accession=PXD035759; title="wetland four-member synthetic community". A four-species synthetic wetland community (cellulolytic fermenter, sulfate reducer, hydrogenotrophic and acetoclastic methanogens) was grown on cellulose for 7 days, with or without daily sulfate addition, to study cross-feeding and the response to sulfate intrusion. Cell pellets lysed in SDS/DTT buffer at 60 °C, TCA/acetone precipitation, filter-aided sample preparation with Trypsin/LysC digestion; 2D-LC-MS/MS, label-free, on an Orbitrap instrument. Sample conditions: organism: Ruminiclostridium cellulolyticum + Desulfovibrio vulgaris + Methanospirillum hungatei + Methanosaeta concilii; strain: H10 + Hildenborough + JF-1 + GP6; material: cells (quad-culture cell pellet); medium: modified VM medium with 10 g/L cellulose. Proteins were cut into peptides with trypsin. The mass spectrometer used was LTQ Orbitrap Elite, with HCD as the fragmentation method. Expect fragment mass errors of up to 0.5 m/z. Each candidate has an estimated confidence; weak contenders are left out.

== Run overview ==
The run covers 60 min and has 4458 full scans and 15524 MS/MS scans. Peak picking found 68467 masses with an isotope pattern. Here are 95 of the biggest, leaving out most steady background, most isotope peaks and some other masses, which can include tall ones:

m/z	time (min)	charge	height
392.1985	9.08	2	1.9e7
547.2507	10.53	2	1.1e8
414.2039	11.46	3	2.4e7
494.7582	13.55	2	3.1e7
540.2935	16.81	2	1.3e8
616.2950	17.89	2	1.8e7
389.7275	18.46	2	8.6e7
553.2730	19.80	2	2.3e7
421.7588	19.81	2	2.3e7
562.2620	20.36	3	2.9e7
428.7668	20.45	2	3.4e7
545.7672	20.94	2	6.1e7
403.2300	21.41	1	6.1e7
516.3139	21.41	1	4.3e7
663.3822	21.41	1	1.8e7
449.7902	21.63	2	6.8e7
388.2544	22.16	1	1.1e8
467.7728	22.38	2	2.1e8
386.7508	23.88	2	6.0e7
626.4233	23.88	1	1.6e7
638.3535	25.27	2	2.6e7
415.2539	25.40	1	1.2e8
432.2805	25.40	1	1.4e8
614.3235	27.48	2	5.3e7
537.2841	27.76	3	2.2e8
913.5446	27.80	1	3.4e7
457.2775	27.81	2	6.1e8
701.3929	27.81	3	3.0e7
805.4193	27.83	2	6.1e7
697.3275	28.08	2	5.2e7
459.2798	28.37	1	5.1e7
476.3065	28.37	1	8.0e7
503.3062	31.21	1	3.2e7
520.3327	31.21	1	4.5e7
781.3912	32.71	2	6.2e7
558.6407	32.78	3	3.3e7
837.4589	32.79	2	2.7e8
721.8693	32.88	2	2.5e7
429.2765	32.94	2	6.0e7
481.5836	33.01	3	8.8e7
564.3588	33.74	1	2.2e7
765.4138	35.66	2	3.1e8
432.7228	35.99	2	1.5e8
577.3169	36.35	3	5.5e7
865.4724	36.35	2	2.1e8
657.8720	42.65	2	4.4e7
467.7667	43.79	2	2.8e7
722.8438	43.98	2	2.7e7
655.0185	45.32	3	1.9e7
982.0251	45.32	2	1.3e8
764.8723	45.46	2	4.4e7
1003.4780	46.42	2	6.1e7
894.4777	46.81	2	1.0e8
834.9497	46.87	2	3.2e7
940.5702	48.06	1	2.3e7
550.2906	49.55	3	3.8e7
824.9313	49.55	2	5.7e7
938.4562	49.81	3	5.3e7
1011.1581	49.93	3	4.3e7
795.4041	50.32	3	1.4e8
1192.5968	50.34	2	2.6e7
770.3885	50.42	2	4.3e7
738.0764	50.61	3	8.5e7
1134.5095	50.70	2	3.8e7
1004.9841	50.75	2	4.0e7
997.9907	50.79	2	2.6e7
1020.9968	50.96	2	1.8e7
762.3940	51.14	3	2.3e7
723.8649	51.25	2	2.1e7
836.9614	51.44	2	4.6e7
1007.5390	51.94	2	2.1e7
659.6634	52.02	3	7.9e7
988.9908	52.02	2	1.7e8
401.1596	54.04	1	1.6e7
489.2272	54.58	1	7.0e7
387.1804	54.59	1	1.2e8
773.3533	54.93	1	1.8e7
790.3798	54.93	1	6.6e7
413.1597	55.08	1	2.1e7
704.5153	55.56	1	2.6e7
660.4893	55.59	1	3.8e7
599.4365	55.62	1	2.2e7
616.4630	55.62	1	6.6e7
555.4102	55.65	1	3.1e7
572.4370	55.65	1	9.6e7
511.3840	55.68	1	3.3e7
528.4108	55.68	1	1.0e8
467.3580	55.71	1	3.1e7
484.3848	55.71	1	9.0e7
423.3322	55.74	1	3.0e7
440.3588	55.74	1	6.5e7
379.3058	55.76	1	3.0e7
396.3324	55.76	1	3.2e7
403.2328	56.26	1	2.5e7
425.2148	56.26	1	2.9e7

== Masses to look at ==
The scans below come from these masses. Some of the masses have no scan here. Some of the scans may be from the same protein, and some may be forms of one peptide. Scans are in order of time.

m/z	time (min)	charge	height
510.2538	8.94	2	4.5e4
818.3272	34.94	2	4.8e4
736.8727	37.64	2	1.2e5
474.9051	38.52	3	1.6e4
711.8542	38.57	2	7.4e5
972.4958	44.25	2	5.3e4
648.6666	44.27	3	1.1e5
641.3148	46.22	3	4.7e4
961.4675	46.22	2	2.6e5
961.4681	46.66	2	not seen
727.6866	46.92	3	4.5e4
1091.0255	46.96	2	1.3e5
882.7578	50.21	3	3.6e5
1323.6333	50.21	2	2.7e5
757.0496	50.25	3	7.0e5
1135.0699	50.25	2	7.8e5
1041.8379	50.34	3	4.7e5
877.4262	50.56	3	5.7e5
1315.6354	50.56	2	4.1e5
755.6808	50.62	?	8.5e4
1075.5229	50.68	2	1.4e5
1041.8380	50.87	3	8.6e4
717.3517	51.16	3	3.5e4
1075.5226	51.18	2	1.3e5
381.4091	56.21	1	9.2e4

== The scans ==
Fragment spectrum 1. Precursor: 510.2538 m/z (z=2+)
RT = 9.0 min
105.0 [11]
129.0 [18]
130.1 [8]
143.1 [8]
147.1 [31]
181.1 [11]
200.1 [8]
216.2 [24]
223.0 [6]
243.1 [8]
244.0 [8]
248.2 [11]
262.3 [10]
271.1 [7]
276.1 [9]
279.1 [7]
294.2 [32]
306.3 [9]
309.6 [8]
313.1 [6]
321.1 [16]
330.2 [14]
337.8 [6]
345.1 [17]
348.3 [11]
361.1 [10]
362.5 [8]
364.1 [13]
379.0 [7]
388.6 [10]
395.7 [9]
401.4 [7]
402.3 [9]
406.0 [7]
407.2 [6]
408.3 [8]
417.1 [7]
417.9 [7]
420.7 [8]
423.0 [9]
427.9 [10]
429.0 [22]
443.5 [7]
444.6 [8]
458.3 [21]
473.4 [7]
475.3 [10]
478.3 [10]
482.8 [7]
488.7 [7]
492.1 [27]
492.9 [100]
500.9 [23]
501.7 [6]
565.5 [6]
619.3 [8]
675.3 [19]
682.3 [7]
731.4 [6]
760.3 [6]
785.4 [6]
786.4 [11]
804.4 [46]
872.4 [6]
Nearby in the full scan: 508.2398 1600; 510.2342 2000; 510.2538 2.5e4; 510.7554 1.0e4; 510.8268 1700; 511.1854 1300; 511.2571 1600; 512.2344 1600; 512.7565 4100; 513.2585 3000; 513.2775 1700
Sequence: SQEAEQVTK - almost certain
Protein: Peptidase domain protein (Ccel_2583, B8I6R9)
Fragment annotation: y(1) 147.1; y(2) 248.2; y(4) 475.3; y(6) 675.3; y(7) 804.4; b(2) 216.2; b(3) 345.1; y(1)-H2O 129.0; y(3)-NH3 330.2; y(4)-NH3 458.3; y(7)-H2O 786.4

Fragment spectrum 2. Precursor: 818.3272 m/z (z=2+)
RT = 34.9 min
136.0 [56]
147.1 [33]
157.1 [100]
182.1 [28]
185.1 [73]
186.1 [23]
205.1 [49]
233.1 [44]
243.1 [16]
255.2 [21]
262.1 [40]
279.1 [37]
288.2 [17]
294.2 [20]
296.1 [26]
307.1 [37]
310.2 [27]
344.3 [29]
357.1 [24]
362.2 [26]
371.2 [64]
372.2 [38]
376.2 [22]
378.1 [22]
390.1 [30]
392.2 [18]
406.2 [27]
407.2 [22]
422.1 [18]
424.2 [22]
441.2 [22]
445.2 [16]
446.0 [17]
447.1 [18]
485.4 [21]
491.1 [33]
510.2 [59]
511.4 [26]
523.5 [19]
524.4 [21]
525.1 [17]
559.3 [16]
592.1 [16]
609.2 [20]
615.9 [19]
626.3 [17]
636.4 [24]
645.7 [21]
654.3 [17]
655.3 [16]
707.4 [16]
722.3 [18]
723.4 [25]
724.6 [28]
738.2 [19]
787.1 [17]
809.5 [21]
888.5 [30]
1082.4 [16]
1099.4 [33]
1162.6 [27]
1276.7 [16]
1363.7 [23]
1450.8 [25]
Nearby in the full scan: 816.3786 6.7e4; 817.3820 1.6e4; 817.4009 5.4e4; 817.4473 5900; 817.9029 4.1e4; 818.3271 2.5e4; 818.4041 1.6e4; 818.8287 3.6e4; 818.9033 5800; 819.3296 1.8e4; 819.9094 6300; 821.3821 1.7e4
Sequence: TMEEYNDTDIQNY - almost certain
Protein: Peptidase domain protein (Ccel_2583, B8I6R9)
Fragment annotation: y(1) 182.1; y(2) 296.1; y(3) 424.2; b(2) 233.1; b(3) 362.2; b(4) 491.1; b(5) 654.3; b(9) 1099.4; y(2)-NH3 279.1; y(3)-H2O 406.2; b(3)-H2O 344.3; b(5)-H2O 636.4; b(9)-NH3 1082.4; a(2) 205.1; a(5) 626.3; prec-H2O(2+) 809.5; imm. Y 136.0

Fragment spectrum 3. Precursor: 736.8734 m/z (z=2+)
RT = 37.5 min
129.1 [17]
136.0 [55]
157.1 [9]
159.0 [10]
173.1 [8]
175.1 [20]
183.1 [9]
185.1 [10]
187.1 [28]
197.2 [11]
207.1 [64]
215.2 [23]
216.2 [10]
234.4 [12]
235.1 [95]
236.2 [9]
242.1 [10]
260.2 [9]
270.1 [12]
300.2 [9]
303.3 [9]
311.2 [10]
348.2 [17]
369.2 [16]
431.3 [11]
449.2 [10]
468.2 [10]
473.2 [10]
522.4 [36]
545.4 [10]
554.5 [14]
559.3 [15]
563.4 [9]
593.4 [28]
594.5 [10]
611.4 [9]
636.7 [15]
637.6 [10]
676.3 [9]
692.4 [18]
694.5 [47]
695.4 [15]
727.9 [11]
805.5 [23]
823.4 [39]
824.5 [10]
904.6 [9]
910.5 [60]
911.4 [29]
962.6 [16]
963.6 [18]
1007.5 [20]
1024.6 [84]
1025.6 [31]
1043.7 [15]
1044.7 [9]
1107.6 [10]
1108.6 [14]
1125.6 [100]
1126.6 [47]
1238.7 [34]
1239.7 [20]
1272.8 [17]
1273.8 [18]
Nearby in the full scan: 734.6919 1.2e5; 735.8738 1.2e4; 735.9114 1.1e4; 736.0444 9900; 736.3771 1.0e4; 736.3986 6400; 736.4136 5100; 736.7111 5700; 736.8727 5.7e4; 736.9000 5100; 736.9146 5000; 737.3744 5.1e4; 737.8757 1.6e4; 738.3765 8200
Sequence: YALTNSETASFLR - almost certain
Protein: Amphi-Trp domain-containing protein (MCON_0164, F4BUJ1, Methanothrix soehngenii)
Fragment annotation: y(1) 175.1; y(4) 522.4; y(5) 593.4; y(6) 694.5; y(7) 823.4; y(8) 910.5; y(9) 1024.6; y(10) 1125.6; y(11) 1238.7; b(2) 235.1; b(3) 348.2; b(4) 449.2; y(1)-H2O 157.1; y(7)-H2O 805.5; y(9)-NH3 1007.5; y(10)-H2O 1107.6; y(10)-NH3 1108.6; b(4)-H2O 431.3; b(5)-H2O 545.4; a(2) 207.1; b(5) or y(10)(2+) 563.4; prec-H2O(2+) 727.9; y(5) 13C 594.5; y(6) 13C 695.4; y(7) 13C 824.5; y(8) 13C 911.4; y(9) 13C 1025.6; y(10) 13C 1126.6; y(11) 13C 1239.7

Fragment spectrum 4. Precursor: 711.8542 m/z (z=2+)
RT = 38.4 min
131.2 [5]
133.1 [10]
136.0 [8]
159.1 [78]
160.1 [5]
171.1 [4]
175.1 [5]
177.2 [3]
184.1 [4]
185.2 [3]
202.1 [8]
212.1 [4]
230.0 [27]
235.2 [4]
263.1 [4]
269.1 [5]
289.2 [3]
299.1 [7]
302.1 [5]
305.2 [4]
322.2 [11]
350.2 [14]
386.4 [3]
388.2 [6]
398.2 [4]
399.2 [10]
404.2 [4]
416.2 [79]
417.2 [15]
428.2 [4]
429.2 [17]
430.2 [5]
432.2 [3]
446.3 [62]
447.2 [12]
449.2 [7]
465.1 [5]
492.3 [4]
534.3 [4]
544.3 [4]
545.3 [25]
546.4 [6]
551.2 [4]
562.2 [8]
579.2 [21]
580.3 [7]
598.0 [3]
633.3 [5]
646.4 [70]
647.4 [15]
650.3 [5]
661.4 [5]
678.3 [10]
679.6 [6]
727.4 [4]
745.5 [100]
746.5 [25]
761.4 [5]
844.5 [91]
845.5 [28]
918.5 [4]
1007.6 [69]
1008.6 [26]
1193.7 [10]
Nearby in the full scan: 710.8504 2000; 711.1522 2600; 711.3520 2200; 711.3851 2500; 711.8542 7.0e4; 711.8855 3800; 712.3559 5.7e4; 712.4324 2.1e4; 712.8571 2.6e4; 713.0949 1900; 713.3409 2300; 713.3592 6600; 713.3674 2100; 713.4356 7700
Sequence: NDWYVVTVPSSR - almost certain
Protein: Peptidase domain protein (Ccel_2583, B8I6R9)
Fragment annotation: y(1) 175.1; y(4) 446.3; y(5) 545.3; y(6) 646.4; y(7) 745.5; y(8) 844.5; y(9) 1007.6; y(10) 1193.7; b(2) 230.0; b(3) 416.2; b(4) 579.2; b(5) 678.3; y(4)-H2O 428.2; y(4)-NH3 429.2; y(7)-H2O 727.4; b(2)-H2O 212.1; b(3)-H2O 398.2; b(3)-NH3 399.2; b(4)-NH3 562.2; b(5)-NH3 661.4; a(2) 202.1; a(3) 388.2; a(4) 551.2; a(5) 650.3; imm. Y 136.0; imm. W 159.1; b(3) 13C 417.2; y(4)-NH3 13C 430.2; y(4) 13C 447.2; y(5) 13C 546.4; b(4) 13C 580.3; y(6) 13C 647.4; y(7) 13C 746.5; y(8) 13C 845.5; y(9) 13C 1008.6

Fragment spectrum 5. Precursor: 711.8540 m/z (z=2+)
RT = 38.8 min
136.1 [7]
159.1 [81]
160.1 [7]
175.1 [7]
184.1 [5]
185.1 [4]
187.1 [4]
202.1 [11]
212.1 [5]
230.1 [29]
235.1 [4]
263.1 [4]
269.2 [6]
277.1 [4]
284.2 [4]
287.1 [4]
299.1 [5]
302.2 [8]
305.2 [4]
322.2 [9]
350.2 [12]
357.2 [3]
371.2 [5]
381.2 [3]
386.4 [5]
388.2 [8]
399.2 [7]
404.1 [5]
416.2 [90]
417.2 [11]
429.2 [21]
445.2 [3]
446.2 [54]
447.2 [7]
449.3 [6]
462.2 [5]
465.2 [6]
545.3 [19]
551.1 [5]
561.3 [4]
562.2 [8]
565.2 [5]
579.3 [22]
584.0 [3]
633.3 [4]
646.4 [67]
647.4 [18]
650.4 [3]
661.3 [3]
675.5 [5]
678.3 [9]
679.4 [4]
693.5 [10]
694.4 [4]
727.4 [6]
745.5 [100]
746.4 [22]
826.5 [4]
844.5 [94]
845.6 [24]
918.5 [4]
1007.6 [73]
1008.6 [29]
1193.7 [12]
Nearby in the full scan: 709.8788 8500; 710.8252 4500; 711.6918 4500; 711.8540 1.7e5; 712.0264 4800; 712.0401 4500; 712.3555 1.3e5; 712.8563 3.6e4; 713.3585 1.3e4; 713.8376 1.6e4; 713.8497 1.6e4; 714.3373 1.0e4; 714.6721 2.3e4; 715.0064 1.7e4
The same precursor as scan 4 and at about the same time. Shared peaks include scan 4's y(1), y(4), y(5), y(6), y(7), y(8), y(9) and y(10).
Sequence: NDWYVVTVPSSR - almost certain
Protein: Peptidase domain protein (Ccel_2583, B8I6R9)
Fragment annotation: y(1) 175.1; y(4) 446.2; y(5) 545.3; y(6) 646.4; y(7) 745.5; y(8) 844.5; y(9) 1007.6; y(10) 1193.7; b(2) 230.1; b(3) 416.2; b(4) 579.3; b(5) 678.3; y(4)-NH3 429.2; y(7)-H2O 727.4; y(8)-H2O 826.5; b(2)-H2O 212.1; b(3)-NH3 399.2; b(4)-H2O 561.3; b(4)-NH3 562.2; b(5)-NH3 661.3; a(2) 202.1; a(3) 388.2; a(5) 650.4; imm. Y 136.1; imm. W 159.1; b(3) 13C 417.2; y(4) 13C 447.2; y(6) 13C 647.4; b(5) 13C 679.4; y(7) 13C 746.4; y(8) 13C 845.6; y(9) 13C 1008.6

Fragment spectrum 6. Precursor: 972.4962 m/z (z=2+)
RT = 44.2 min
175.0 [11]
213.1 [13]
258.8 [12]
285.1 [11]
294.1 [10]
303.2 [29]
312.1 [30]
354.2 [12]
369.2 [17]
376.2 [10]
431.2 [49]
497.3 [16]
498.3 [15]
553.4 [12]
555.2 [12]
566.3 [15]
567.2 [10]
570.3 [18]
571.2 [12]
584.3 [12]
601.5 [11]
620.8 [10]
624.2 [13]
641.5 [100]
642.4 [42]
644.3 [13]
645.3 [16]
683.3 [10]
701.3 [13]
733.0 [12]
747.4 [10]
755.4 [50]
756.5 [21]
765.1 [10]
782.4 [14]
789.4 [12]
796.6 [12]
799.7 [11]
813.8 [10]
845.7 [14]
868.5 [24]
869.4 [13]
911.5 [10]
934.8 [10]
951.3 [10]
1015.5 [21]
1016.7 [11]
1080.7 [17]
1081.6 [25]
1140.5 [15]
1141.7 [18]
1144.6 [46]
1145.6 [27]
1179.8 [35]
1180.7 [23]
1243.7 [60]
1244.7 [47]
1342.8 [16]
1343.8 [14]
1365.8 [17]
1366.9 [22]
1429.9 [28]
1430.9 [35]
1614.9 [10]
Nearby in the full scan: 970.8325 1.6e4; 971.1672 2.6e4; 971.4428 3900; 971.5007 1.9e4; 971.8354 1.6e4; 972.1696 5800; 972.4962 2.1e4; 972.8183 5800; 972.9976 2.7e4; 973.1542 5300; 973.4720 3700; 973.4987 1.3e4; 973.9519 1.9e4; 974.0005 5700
Sequence: ETVGQSVVEM[Oxidation]LNPIQQR - almost certain
Protein: Tryptophan--tRNA ligase (trpS, B8I1G7)
Fragment annotation: y(1) 175.0; y(2) 303.2; y(3) 431.2; y(5) 641.5; y(6) 755.4; y(7) 868.5; y(8) 1015.5; y(9) 1144.6; y(10) 1243.7; y(11) 1342.8; y(12) 1429.9; y(14) 1614.9; b(7) 701.3; b(2)-H2O 213.1; b(3)-H2O 312.1; b(4)-H2O 369.2; b(5)-H2O 497.3; b(6)-H2O 584.3; b(7)-H2O 683.3; b(8)-H2O 782.4; b(9)-H2O 911.5; y(5) 13C 642.4; y(6) 13C 756.5; y(7) 13C 869.4; y(9) 13C 1145.6; y(10) 13C 1244.7; y(11) 13C 1343.8

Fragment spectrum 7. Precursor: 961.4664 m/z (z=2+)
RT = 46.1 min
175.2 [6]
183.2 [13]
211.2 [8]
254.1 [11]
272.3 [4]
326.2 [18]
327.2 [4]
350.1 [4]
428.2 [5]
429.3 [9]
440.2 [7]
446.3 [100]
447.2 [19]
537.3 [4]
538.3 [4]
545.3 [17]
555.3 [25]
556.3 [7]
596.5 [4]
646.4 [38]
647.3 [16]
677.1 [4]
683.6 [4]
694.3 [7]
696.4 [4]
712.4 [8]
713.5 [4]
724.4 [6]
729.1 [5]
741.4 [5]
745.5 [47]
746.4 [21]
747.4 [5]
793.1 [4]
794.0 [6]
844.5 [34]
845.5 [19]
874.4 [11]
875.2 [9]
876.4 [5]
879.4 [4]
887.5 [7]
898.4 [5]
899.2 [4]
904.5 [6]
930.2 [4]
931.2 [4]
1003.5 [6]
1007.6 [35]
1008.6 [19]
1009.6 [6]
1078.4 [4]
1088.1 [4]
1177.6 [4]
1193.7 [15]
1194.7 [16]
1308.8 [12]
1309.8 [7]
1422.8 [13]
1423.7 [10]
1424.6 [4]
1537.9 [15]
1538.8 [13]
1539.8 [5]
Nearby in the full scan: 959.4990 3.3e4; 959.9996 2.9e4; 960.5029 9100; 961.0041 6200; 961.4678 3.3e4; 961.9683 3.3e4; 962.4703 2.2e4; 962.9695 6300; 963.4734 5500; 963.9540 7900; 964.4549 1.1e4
Relative to scan 4, this peptide measures about 499.22 Da heavier. The peaks in common include that scan's y(4), y(5), y(6), y(7), y(8), y(9) and y(10). Moved by the same mass: that scan's b(4) to 1078.4 (b(9) here), b(5) to 1177.6 (b(10) here).
Sequence: SSPIDNDWYVVTVPSSR - almost certain
Protein: Peptidase domain protein (Ccel_2583, B8I6R9)
Fragment annotation: y(4) 446.3; y(5) 545.3; y(6) 646.4; y(7) 745.5; y(8) 844.5; y(9) 1007.6; y(10) 1193.7; y(11) 1308.8; y(12) 1422.8; y(13) 1537.9; y(15)(2+) 874.4; b(3) 272.3; b(9) 1078.4; b(10) 1177.6; y(4)-H2O 428.2; y(4)-NH3 429.3; b(3)-H2O 254.1; b(7)-NH3 712.4; b(8)-NH3 898.4; a(8) 887.5; y(4) 13C 447.2; y(6) 13C 647.3; b(7)-NH3 13C 713.5; y(7) 13C 746.4; y(8) 13C 845.5; y(9) 13C 1008.6; y(11) 13C 1309.8; y(12) 13C 1423.7; y(13) 13C 1538.8

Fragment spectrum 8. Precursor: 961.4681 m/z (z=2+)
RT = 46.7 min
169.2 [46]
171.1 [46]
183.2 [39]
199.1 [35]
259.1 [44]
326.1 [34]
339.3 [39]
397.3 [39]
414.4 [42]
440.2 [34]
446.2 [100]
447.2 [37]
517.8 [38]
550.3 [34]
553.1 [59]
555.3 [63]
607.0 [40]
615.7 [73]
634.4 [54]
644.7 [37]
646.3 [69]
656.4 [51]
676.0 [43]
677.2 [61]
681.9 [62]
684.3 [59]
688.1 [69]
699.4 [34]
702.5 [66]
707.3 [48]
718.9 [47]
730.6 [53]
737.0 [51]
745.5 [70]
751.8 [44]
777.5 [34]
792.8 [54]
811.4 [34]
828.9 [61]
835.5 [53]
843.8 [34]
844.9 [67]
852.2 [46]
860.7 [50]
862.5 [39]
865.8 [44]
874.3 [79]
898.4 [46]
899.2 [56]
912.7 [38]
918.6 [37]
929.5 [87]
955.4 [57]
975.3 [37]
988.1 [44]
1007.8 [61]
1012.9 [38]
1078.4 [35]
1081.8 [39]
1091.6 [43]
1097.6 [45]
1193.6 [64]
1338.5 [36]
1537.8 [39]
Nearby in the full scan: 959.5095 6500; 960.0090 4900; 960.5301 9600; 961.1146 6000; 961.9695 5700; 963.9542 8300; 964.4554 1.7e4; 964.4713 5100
The same precursor as scan 7. Shared peaks include scan 7's b(9), y(4), y(6), y(7), y(9), y(10) and y(13).
Sequence: SSPIDNDWYVVTVPSSR - almost certain
Protein: Peptidase domain protein (Ccel_2583, B8I6R9)
Fragment annotation: y(4) 446.2; y(6) 646.3; y(7) 745.5; y(9) 1007.8; y(10) 1193.6; y(13) 1537.8; b(9) 1078.4; y(4) 13C 447.2

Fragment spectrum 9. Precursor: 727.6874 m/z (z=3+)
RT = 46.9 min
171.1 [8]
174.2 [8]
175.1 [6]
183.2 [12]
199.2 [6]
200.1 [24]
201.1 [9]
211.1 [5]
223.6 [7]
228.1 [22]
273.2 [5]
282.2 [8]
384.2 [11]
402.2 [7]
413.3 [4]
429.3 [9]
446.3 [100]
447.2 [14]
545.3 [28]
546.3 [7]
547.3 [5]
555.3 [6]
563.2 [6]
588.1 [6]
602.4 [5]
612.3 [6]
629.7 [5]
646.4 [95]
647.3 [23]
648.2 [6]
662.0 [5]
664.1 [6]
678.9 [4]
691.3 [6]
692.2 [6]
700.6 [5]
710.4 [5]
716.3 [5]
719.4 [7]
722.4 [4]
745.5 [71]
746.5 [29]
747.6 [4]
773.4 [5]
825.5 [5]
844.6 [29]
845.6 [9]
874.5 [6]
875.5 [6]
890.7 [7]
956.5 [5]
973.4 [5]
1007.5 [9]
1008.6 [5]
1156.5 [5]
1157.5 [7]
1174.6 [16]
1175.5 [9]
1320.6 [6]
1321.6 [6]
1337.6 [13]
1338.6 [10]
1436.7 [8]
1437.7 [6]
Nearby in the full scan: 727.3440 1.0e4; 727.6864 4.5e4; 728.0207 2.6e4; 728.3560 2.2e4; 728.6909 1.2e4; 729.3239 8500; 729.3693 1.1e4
Against scan 8, this peptide measures about 259.12 Da heavier. Shared peaks include that scan's y(4), y(6), y(7) and y(9). Shifted by that mass: scan 8's b(9) to 1337.6 (b(11) here).
Sequence: NLSSPIDNDW[Dioxidation]YVVTVPSSR - highly likely
Protein: Peptidase domain protein (Ccel_2583, B8I6R9)
Fragment annotation: y(4) 446.3; y(4)(2+) 223.6; y(5) 545.3; y(5)(2+) 273.2; y(6) 646.4; y(7) 745.5; y(8) 844.6; y(9) 1007.5; y(15)(2+) 890.7; b(2) 228.1; b(4) 402.2; b(6) 612.3; b(9) 956.5; b(10) 1174.6; b(11) 1337.6; b(12) 1436.7; y(4)-NH3 429.3; y(11)-H2O(2+) 662.0; b(2)-NH3 211.1; b(4)-H2O 384.2; b(10)-NH3 1157.5; b(11)-NH3 1320.6; a(2) 200.1; y(4) 13C 447.2; y(5) 13C 546.3; y(6) 13C 647.3; y(7) 13C 746.5; y(8) 13C 845.6; y(9) 13C 1008.6; b(10) 13C 1175.5; b(11)-NH3 13C 1321.6; b(11) 13C 1338.6

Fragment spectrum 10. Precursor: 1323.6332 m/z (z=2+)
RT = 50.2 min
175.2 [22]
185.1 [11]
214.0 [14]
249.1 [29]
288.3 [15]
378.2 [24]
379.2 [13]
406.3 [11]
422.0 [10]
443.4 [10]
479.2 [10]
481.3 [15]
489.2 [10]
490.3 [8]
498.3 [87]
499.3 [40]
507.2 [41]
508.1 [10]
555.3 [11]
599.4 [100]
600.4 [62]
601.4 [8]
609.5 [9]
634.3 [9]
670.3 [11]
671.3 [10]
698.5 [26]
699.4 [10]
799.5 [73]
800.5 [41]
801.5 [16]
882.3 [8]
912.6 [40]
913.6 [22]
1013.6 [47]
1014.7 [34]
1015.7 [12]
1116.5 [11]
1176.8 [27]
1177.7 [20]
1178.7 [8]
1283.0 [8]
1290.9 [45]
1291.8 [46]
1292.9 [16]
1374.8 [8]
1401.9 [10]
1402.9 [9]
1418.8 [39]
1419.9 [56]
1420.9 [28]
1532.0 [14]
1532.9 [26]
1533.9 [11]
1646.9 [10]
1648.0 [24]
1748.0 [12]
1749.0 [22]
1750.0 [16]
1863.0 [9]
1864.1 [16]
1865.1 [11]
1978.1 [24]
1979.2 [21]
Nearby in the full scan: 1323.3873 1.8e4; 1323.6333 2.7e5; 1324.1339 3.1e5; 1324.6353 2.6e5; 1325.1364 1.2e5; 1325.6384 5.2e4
Sequence: TM[Oxidation]EEYNDTDIQNYTLTVTPILR - almost certain
Protein: Peptidase domain protein (Ccel_2583, B8I6R9)
Fragment annotation: y(1) 175.2; y(2) 288.3; y(4) 498.3; y(5) 599.4; y(6) 698.5; y(7) 799.5; y(8) 912.6; y(9) 1013.6; y(10) 1176.8; y(11) 1290.9; y(12) 1418.8; y(13) 1532.0; y(14) 1646.9; y(15) 1748.0; y(16) 1863.0; b(2) 249.1; b(3) 378.2; b(4) 507.2; b(5) 670.3; y(4)-NH3 481.3; y(12)-NH3 1401.9; b(4)-H2O 489.2; b(7)-NH3 882.3; a(4) 479.2; b(4) 13C 508.1; y(6) 13C 699.4; y(7) 13C 800.5; y(8) 13C 913.6; y(9) 13C 1014.7; y(10) 13C 1177.7; y(11) 13C 1291.8; y(12)-NH3 13C 1402.9

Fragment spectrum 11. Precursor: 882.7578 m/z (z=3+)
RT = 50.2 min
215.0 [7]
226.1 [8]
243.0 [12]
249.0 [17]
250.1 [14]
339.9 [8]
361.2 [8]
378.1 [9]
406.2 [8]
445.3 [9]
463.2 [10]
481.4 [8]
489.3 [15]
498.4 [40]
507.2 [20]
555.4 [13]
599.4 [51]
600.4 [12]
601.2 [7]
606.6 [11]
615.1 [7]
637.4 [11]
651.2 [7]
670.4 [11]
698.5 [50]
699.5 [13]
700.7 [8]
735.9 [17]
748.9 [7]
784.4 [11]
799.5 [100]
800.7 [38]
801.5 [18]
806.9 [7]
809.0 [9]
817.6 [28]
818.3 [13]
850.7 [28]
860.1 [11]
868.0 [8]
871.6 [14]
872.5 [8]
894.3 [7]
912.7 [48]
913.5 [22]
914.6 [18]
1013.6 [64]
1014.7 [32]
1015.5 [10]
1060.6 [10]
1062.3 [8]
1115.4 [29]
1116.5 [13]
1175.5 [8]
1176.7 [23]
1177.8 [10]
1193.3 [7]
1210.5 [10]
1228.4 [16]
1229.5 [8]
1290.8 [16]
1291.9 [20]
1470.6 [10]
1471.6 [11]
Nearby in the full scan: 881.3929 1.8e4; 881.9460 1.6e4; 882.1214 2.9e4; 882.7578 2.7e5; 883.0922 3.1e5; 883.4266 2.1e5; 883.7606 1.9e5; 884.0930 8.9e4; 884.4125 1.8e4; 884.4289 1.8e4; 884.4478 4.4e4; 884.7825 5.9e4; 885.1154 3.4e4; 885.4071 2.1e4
Same neutral mass as scan 10, in a different charge state and at about the same time. Shared peaks include scan 10's y(4), y(5), y(6), y(7), y(8), y(9), y(10) and y(11).
Sequence: TM[Oxidation]EEYNDTDIQNYTLTVTPILR - almost certain
Protein: Peptidase domain protein (Ccel_2583, B8I6R9)
Fragment annotation: y(4) 498.4; y(5) 599.4; y(6) 698.5; y(7) 799.5; y(8) 912.7; y(9) 1013.6; y(10) 1176.7; y(11) 1290.8; b(2) 249.0; b(3) 378.1; b(4) 507.2; b(6) 784.4; b(9) 1115.4; b(10) 1228.4; b(12) 1470.6; b(12)(2+) 735.9; b(13)(2+) 817.6; b(14)(2+) 868.0; y(4)-NH3 481.4; b(4)-H2O 489.3; b(10)-H2O 1210.5; y(5) 13C 600.4; y(6) 13C 699.5; y(7) 13C 800.7; y(8) 13C 913.5; y(9) 13C 1014.7; b(9) 13C 1116.5; y(10) 13C 1177.8; b(10) 13C 1229.5; b(12) 13C 1471.6

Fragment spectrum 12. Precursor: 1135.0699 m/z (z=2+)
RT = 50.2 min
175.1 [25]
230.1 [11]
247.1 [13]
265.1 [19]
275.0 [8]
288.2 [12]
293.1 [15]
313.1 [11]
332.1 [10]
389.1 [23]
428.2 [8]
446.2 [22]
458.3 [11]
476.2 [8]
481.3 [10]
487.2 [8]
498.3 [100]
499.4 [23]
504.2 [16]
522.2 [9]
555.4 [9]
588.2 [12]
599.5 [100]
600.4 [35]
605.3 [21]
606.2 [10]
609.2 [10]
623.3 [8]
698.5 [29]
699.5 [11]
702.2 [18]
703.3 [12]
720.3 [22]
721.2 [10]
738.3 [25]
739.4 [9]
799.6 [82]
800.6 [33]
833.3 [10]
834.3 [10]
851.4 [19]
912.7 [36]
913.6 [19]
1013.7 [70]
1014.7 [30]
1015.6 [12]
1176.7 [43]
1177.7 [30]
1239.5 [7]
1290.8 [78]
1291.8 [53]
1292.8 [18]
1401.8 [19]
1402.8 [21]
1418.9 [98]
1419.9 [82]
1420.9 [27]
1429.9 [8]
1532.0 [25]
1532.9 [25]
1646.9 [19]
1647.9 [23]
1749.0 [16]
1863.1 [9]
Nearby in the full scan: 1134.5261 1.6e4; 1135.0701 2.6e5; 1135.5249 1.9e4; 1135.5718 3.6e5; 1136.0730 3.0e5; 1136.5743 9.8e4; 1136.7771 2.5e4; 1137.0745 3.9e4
Against scan 11, the neutral mass is about 377.13 Da lighter. Shared peaks include that scan's y(4), y(5), y(6), y(7), y(8), y(9), y(10) and y(11). Moved by the same mass: scan 11's b(9) to 738.3 (b(6) here), b(10) to 851.4 (b(7) here).
Sequence: EYNDTDIQNYTLTVTPILR - almost certain
Protein: Peptidase domain protein (Ccel_2583, B8I6R9)
Fragment annotation: y(1) 175.1; y(2) 288.2; y(4) 498.3; y(5) 599.5; y(6) 698.5; y(7) 799.6; y(8) 912.7; y(9) 1013.7; y(10) 1176.7; y(11) 1290.8; y(12) 1418.9; y(13) 1532.0; y(14) 1646.9; y(16) 1863.1; b(2) 293.1; b(4) 522.2; b(5) 623.3; b(6) 738.3; b(7) 851.4; y(4)-NH3 481.3; y(12)-NH3 1401.8; b(2)-H2O 275.0; b(3)-H2O 389.1; b(4)-H2O 504.2; b(5)-H2O 605.3; b(6)-H2O 720.3; b(7)-H2O 833.3; b(10)-NH3 1239.5; a(2) 265.1; y(4) 13C 499.4; y(5) 13C 600.4; y(6) 13C 699.5; b(6) 13C 739.4; y(7) 13C 800.6; y(8) 13C 913.6; y(9) 13C 1014.7; y(10) 13C 1177.7; y(11) 13C 1291.8; y(12)-NH3 13C 1402.8; y(12) 13C 1419.9; y(13) 13C 1532.9; y(14) 13C 1647.9

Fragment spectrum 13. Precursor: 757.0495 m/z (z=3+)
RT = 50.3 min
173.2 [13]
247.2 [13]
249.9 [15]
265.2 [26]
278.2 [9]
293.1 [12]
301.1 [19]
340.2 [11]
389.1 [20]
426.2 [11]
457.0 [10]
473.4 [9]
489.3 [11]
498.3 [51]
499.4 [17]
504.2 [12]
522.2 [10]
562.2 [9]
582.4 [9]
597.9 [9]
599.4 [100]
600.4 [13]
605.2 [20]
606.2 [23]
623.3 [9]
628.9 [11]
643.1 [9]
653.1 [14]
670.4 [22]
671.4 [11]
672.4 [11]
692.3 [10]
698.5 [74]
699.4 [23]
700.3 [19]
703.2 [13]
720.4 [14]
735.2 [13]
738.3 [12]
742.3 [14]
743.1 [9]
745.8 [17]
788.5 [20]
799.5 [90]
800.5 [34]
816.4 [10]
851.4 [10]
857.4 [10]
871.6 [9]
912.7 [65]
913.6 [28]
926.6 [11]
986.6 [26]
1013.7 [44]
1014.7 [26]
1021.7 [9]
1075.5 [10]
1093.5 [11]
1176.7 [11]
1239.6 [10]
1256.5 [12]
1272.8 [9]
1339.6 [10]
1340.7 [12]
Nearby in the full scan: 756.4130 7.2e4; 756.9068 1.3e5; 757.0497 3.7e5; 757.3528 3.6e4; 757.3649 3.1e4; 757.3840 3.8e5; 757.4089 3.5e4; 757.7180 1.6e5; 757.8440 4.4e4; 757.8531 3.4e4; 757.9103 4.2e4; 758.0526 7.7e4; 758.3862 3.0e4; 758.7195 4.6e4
The same neutral mass as scan 12, at another charge and at about the same time. Shared peaks include that scan's b(7), y(4), y(5), y(6), y(7), y(8), y(9) and y(10).
Sequence: EYNDTDIQNYTLTVTPILR - almost certain
Protein: Peptidase domain protein (Ccel_2583, B8I6R9)
Fragment annotation: y(4) 498.3; y(4)(2+) 249.9; y(5) 599.4; y(6) 698.5; y(7) 799.5; y(8) 912.7; y(8)(2+) 457.0; y(9) 1013.7; y(10) 1176.7; b(2) 293.1; b(4) 522.2; b(5) 623.3; b(6) 738.3; b(7) 851.4; b(9) 1093.5; b(10) 1256.5; b(10)(2+) 628.9; y(5)-NH3 582.4; y(11)-H2O 1272.8; b(3)-H2O 389.1; b(4)-H2O 504.2; b(5)-H2O 605.2; b(6)-H2O 720.4; b(9)-H2O 1075.5; b(11)-H2O 1339.6; b(11)-H2O(2+) 670.4; a(2) 265.2; y(4) 13C 499.4; y(5) 13C 600.4; y(6) 13C 699.4; y(7) 13C 800.5; y(8) 13C 913.6; y(9) 13C 1014.7

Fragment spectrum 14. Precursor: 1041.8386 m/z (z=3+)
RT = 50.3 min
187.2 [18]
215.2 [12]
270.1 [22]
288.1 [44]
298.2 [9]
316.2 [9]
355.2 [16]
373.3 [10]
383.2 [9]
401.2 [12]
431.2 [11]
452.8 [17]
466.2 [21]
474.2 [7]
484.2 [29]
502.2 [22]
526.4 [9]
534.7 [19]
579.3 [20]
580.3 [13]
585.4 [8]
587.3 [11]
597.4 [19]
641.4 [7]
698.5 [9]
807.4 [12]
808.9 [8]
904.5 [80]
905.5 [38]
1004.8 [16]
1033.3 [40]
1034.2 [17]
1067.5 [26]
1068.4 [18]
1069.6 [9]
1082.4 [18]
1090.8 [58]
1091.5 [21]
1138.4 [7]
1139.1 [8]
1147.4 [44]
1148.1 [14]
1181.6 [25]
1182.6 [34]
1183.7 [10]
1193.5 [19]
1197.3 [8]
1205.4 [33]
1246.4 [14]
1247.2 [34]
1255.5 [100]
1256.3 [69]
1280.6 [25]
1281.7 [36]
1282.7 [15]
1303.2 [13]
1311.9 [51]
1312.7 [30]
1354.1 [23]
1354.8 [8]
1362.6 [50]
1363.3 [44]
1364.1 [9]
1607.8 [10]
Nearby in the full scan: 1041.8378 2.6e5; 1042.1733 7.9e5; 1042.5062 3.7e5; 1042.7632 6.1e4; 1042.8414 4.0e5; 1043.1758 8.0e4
Sequence: ADTITITDLN[Deamidated]GTEGLNNVVNYPGYGAHFR - about even; ADTITITDLNGTEGLNNVVN[Deamidated]YPGYGAHFR - about even
Protein: Peptidase domain protein (Ccel_2583, B8I6R9)
Fragment annotation for the leading candidate: y(5) 587.3; y(7) 807.4; y(8) 904.5; y(8)(2+) 452.8; y(9) 1067.5; y(10) 1181.6; y(11) 1280.6; y(14) 1607.8; y(18)(2+) 1004.8; y(19)(2+) 1033.3; y(20)(2+) 1090.8; y(21)(2+) 1147.4; y(23)(2+) 1255.5; y(24)(2+) 1311.9; y(25)(2+) 1362.6; b(2) 187.2; b(3) 288.1; b(4) 401.2; b(5) 502.2; b(3)-H2O 270.1; b(4)-H2O 383.2; b(5)-H2O 484.2; b(6)-H2O 597.4; a(4) 373.3; a(5) 474.2; y(8) 13C 905.5; y(9) 13C 1068.4

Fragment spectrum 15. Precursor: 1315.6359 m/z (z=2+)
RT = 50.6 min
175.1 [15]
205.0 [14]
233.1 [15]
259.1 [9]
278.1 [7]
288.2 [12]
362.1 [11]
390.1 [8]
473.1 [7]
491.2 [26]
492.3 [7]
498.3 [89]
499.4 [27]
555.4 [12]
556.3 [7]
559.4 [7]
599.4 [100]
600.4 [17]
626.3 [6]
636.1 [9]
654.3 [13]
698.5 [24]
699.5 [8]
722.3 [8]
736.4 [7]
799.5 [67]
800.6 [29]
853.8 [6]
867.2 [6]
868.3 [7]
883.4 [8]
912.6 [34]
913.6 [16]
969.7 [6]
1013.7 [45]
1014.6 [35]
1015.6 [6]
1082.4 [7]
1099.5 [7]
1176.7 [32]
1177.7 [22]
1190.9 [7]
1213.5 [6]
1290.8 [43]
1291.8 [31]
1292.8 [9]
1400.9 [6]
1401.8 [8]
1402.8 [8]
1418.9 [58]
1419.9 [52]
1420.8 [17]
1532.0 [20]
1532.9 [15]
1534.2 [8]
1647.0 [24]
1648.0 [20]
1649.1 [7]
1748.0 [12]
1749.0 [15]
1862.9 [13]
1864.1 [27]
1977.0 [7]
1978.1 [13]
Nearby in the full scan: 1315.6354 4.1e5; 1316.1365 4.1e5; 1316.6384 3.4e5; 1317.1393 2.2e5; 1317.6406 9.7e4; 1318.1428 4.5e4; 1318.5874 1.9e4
Compared with scan 11, this peptide measures about 15.99 Da lighter. Recurring here: that scan's y(4), y(5), y(6), y(7), y(8), y(9), y(10) and y(11). Moved by the same mass: scan 11's b(2) to 233.1, b(3) to 362.1, b(4) to 491.2, b(9) to 1099.5.
Sequence: TMEEYNDTDIQNYTLTVTPILR - almost certain
Protein: Peptidase domain protein (Ccel_2583, B8I6R9)
Fragment annotation: y(1) 175.1; y(2) 288.2; y(4) 498.3; y(5) 599.4; y(6) 698.5; y(7) 799.5; y(8) 912.6; y(9) 1013.7; y(10) 1176.7; y(11) 1290.8; y(12) 1418.9; y(13) 1532.0; y(14) 1647.0; y(15) 1748.0; y(16) 1862.9; y(17) 1977.0; b(2) 233.1; b(3) 362.1; b(4) 491.2; b(5) 654.3; b(7) 883.4; b(9) 1099.5; y(12)-H2O 1400.9; y(12)-NH3 1401.8; b(4)-H2O 473.1; b(9)-NH3 1082.4; a(2) 205.0; a(5) 626.3; b(4) 13C 492.3; y(4) 13C 499.4; y(5) 13C 600.4; y(6) 13C 699.5; y(7) 13C 800.6; y(8) 13C 913.6; y(9) 13C 1014.6; y(10) 13C 1177.7; y(11) 13C 1291.8; y(12)-NH3 13C 1402.8; y(12) 13C 1419.9; y(13) 13C 1532.9; y(14) 13C 1648.0; y(15) 13C 1749.0

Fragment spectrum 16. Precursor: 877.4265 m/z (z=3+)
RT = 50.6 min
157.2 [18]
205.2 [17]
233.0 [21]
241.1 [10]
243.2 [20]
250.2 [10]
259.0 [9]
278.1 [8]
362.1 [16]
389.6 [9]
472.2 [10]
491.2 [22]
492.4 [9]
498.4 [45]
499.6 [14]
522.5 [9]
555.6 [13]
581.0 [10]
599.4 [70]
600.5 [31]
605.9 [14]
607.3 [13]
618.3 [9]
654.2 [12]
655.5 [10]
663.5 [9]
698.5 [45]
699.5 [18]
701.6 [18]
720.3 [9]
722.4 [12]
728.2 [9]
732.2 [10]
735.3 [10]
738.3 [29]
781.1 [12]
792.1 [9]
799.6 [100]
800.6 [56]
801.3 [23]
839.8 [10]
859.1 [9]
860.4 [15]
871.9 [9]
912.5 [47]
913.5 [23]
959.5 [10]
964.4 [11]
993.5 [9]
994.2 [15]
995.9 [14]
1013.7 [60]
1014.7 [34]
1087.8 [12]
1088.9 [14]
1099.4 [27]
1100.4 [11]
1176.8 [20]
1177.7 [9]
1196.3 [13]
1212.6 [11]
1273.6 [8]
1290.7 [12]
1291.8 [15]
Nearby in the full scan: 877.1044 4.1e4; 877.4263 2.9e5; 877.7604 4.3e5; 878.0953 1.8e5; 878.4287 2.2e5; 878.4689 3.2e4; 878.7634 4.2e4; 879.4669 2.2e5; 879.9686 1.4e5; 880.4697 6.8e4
The same neutral mass as scan 15, at another charge and at about the same time. Shared peaks include scan 15's y(4), y(5), y(6), y(7), y(8), y(9), y(10) and y(11).
Sequence: TMEEYNDTDIQNYTLTVTPILR - almost certain
Protein: Peptidase domain protein (Ccel_2583, B8I6R9)
Fragment annotation: y(4) 498.4; y(5) 599.4; y(6) 698.5; y(7) 799.6; y(8) 912.5; y(9) 1013.7; y(10) 1176.8; y(11) 1290.7; b(2) 233.0; b(3) 362.1; b(4) 491.2; b(5) 654.2; b(9) 1099.4; b(10) 1212.6; y(1)-H2O 157.2; a(2) 205.2; b(4) 13C 492.4; y(4) 13C 499.6; y(5) 13C 600.5; y(6) 13C 699.5; y(7) 13C 800.6; y(8) 13C 913.5; y(9) 13C 1014.7; b(9) 13C 1100.4; y(10) 13C 1177.7

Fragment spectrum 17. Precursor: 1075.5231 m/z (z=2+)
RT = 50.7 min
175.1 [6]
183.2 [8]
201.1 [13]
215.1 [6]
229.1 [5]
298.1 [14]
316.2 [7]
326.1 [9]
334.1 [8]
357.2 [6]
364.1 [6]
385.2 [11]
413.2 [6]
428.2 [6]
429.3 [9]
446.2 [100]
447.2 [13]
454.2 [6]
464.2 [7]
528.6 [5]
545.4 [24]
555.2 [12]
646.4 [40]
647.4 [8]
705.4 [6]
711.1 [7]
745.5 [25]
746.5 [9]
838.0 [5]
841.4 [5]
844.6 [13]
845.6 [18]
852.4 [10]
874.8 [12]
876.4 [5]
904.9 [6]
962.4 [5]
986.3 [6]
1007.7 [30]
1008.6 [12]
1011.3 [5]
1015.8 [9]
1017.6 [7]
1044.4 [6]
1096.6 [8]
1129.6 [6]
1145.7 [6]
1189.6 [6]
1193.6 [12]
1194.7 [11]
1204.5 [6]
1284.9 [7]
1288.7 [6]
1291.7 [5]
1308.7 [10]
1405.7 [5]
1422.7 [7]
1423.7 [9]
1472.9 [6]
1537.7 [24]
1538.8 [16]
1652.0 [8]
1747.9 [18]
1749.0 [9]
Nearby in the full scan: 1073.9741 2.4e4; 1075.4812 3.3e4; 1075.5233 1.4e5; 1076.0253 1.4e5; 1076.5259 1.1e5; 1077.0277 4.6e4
Against scan 9, the neutral mass is about 31.01 Da lighter. Recurring here: that scan's y(4), y(5), y(6), y(7), y(8) and y(9). Moved by the same mass, divided by the ion's charge: scan 9's y(15)(2+) to 874.8.
Sequence: N[Deamidated]LSSPIDNDWYVVTVPSSR - almost certain
Protein: Peptidase domain protein (Ccel_2583, B8I6R9)
Fragment annotation: y(1) 175.1; y(4) 446.2; y(5) 545.4; y(6) 646.4; y(7) 745.5; y(8) 844.6; y(9) 1007.7; y(10) 1193.6; y(11) 1308.7; y(12) 1422.7; y(13) 1537.7; y(15) 1747.9; y(15)(2+) 874.8; b(2) 229.1; b(3) 316.2; y(4)-H2O 428.2; y(4)-NH3 429.3; y(11)-NH3 1291.7; b(3)-H2O 298.1; b(4)-H2O 385.2; b(11)-H2O 1288.7; a(2) 201.1; y(4) 13C 447.2; y(6) 13C 647.4; y(7) 13C 746.5; y(9) 13C 1008.6; y(10) 13C 1194.7; y(13) 13C 1538.8; y(15) 13C 1749.0

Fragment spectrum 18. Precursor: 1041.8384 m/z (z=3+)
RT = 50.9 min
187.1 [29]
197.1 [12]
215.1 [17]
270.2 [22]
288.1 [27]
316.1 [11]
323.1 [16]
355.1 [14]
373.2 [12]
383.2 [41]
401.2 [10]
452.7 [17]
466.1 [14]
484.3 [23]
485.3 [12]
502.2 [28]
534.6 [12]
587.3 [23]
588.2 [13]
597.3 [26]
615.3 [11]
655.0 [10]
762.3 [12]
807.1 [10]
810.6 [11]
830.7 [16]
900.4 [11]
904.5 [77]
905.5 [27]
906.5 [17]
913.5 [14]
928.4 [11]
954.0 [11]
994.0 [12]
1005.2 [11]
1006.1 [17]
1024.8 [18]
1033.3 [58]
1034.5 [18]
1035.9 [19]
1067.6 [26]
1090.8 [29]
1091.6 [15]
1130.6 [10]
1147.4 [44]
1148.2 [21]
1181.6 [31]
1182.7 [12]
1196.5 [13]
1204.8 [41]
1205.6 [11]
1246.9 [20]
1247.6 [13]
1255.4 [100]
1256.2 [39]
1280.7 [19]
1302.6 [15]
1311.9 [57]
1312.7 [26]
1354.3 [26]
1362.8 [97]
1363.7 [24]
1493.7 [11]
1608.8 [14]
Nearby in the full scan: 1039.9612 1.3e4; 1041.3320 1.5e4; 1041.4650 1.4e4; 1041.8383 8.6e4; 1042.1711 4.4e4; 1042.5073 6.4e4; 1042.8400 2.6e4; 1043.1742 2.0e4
Sequence: ADTITITDLNGTEGLN[Deamidated]NVVNYPGYGAHFR - about even; ADTITITDLN[Deamidated]GTEGLNNVVNYPGYGAHFR - about even; ADTITITDLNGTEGLNN[Deamidated]VVNYPGYGAHFR - less likely
Protein: Peptidase domain protein (Ccel_2583, B8I6R9)
Fragment annotation for the leading candidate: y(5) 587.3; y(8) 904.5; y(9) 1067.6; y(10) 1181.6; y(11) 1280.7; y(13) 1493.7; y(14) 1608.8; y(18)(2+) 1005.2; y(19)(2+) 1033.3; y(20)(2+) 1090.8; y(21)(2+) 1147.4; y(22)(2+) 1204.8; y(23)(2+) 1255.4; y(24)(2+) 1311.9; b(2) 187.1; b(3) 288.1; b(4) 401.2; b(5) 502.2; b(6) 615.3; b(3)-H2O 270.2; b(4)-H2O 383.2; b(5)-H2O 484.3; b(6)-H2O 597.3; b(16)-H2O(2+) 807.1; b(18)-H2O(2+) 913.5; prec-H2O(3+) 1035.9; y(8) 13C 905.5; y(10) 13C 1182.7

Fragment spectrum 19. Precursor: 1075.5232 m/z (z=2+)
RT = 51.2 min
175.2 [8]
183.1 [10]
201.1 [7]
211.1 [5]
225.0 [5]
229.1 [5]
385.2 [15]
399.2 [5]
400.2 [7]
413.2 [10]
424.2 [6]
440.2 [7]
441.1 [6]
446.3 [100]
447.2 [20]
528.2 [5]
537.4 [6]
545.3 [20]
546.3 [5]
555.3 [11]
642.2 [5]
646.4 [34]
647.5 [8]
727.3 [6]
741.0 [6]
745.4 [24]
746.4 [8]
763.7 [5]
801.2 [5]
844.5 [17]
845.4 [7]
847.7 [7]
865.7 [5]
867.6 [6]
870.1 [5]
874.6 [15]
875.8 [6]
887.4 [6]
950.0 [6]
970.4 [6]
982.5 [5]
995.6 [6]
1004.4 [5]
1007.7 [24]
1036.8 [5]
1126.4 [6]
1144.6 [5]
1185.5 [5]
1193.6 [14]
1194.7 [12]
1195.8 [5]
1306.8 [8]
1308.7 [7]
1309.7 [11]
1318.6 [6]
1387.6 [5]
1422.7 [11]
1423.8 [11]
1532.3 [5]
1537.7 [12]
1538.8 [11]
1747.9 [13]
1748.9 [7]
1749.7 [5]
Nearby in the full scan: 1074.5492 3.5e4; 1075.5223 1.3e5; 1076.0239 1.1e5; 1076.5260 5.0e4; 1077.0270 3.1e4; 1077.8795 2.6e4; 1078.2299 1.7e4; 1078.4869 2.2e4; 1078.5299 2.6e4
Same precursor as scan 17 and at about the same time. Recurring here: scan 17's y(8), y(9), y(10), y(11), y(12), y(13), y(15) and y(15)(2+).
Sequence: N[Deamidated]LSSPIDNDWYVVTVPSSR - highly likely
Protein: Peptidase domain protein (Ccel_2583, B8I6R9)
Fragment annotation: y(1) 175.2; y(4) 446.3; y(5) 545.3; y(6) 646.4; y(7) 745.4; y(8) 844.5; y(9) 1007.7; y(10) 1193.6; y(11) 1308.7; y(12) 1422.7; y(13) 1537.7; y(15) 1747.9; y(15)(2+) 874.6; b(2) 229.1; y(5)-NH3 528.2; b(2)-H2O 211.1; b(4)-H2O 385.2; b(10)-NH3 1126.4; b(12)-H2O 1387.6; a(2) 201.1; y(4) 13C 447.2; y(5) 13C 546.3; y(6) 13C 647.5; y(7) 13C 746.4; y(8) 13C 845.4; y(10) 13C 1194.7; y(12) 13C 1423.8; y(13) 13C 1538.8; y(15) 13C 1748.9

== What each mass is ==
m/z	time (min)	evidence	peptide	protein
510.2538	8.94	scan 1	SQEAEQVTK	Peptidase domain protein (B8I6R9)
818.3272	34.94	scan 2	TMEEYNDTDIQNY	Peptidase domain protein (B8I6R9)
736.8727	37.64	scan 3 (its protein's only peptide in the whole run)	YALTNSETASFLR	Amphi-Trp domain-containing protein (F4BUJ1) (rests on one peptide)
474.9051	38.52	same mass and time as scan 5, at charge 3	NDWYVVTVPSSR	Peptidase domain protein (B8I6R9)
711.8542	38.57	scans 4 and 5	NDWYVVTVPSSR	Peptidase domain protein (B8I6R9)
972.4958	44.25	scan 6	ETVGQSVVEM[Oxidation]LNPIQQR	trpS
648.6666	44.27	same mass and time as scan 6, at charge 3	ETVGQSVVEM[Oxidation]LNPIQQR	trpS
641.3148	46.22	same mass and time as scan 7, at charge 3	SSPIDNDWYVVTVPSSR	Peptidase domain protein (B8I6R9)
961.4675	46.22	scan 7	SSPIDNDWYVVTVPSSR	Peptidase domain protein (B8I6R9)
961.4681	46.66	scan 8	SSPIDNDWYVVTVPSSR	Peptidase domain protein (B8I6R9)
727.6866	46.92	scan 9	NLSSPIDNDW[Dioxidation]YVVTVPSSR	Peptidase domain protein (B8I6R9)
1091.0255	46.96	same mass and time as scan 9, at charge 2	NLSSPIDNDW[Dioxidation]YVVTVPSSR	Peptidase domain protein (B8I6R9)
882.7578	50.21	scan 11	TM[Oxidation]EEYNDTDIQNYTLTVTPILR	Peptidase domain protein (B8I6R9)
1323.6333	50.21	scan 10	TM[Oxidation]EEYNDTDIQNYTLTVTPILR	Peptidase domain protein (B8I6R9)
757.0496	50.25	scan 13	EYNDTDIQNYTLTVTPILR	Peptidase domain protein (B8I6R9)
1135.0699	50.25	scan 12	EYNDTDIQNYTLTVTPILR	Peptidase domain protein (B8I6R9)
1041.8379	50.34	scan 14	ADTITITDLN[Deamidated]GTEGLNNVVNYPGYGAHFR (site uncertain)	Peptidase domain protein (B8I6R9)
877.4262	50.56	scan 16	TMEEYNDTDIQNYTLTVTPILR	Peptidase domain protein (B8I6R9)
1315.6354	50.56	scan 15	TMEEYNDTDIQNYTLTVTPILR	Peptidase domain protein (B8I6R9)
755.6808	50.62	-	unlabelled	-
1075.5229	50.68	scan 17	N[Deamidated]LSSPIDNDWYVVTVPSSR	Peptidase domain protein (B8I6R9)
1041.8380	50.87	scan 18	ADTITITDLNGTEGLN[Deamidated]NVVNYPGYGAHFR (site uncertain)	Peptidase domain protein (B8I6R9)
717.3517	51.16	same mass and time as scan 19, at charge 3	N[Deamidated]LSSPIDNDWYVVTVPSSR	Peptidase domain protein (B8I6R9)
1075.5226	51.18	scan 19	N[Deamidated]LSSPIDNDWYVVTVPSSR	Peptidase domain protein (B8I6R9)
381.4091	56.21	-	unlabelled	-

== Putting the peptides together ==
- Scans 1, 2, 4, 5, 7, 8, 9, 10, 11, 12, 13, 14, 15, 16, 17, 18 and 19: 8 peptides of Peptidase domain protein (Ccel_2583, B8I6R9). These scans cover residues 49-57, 246-264 and 322-372 of its 489 residues.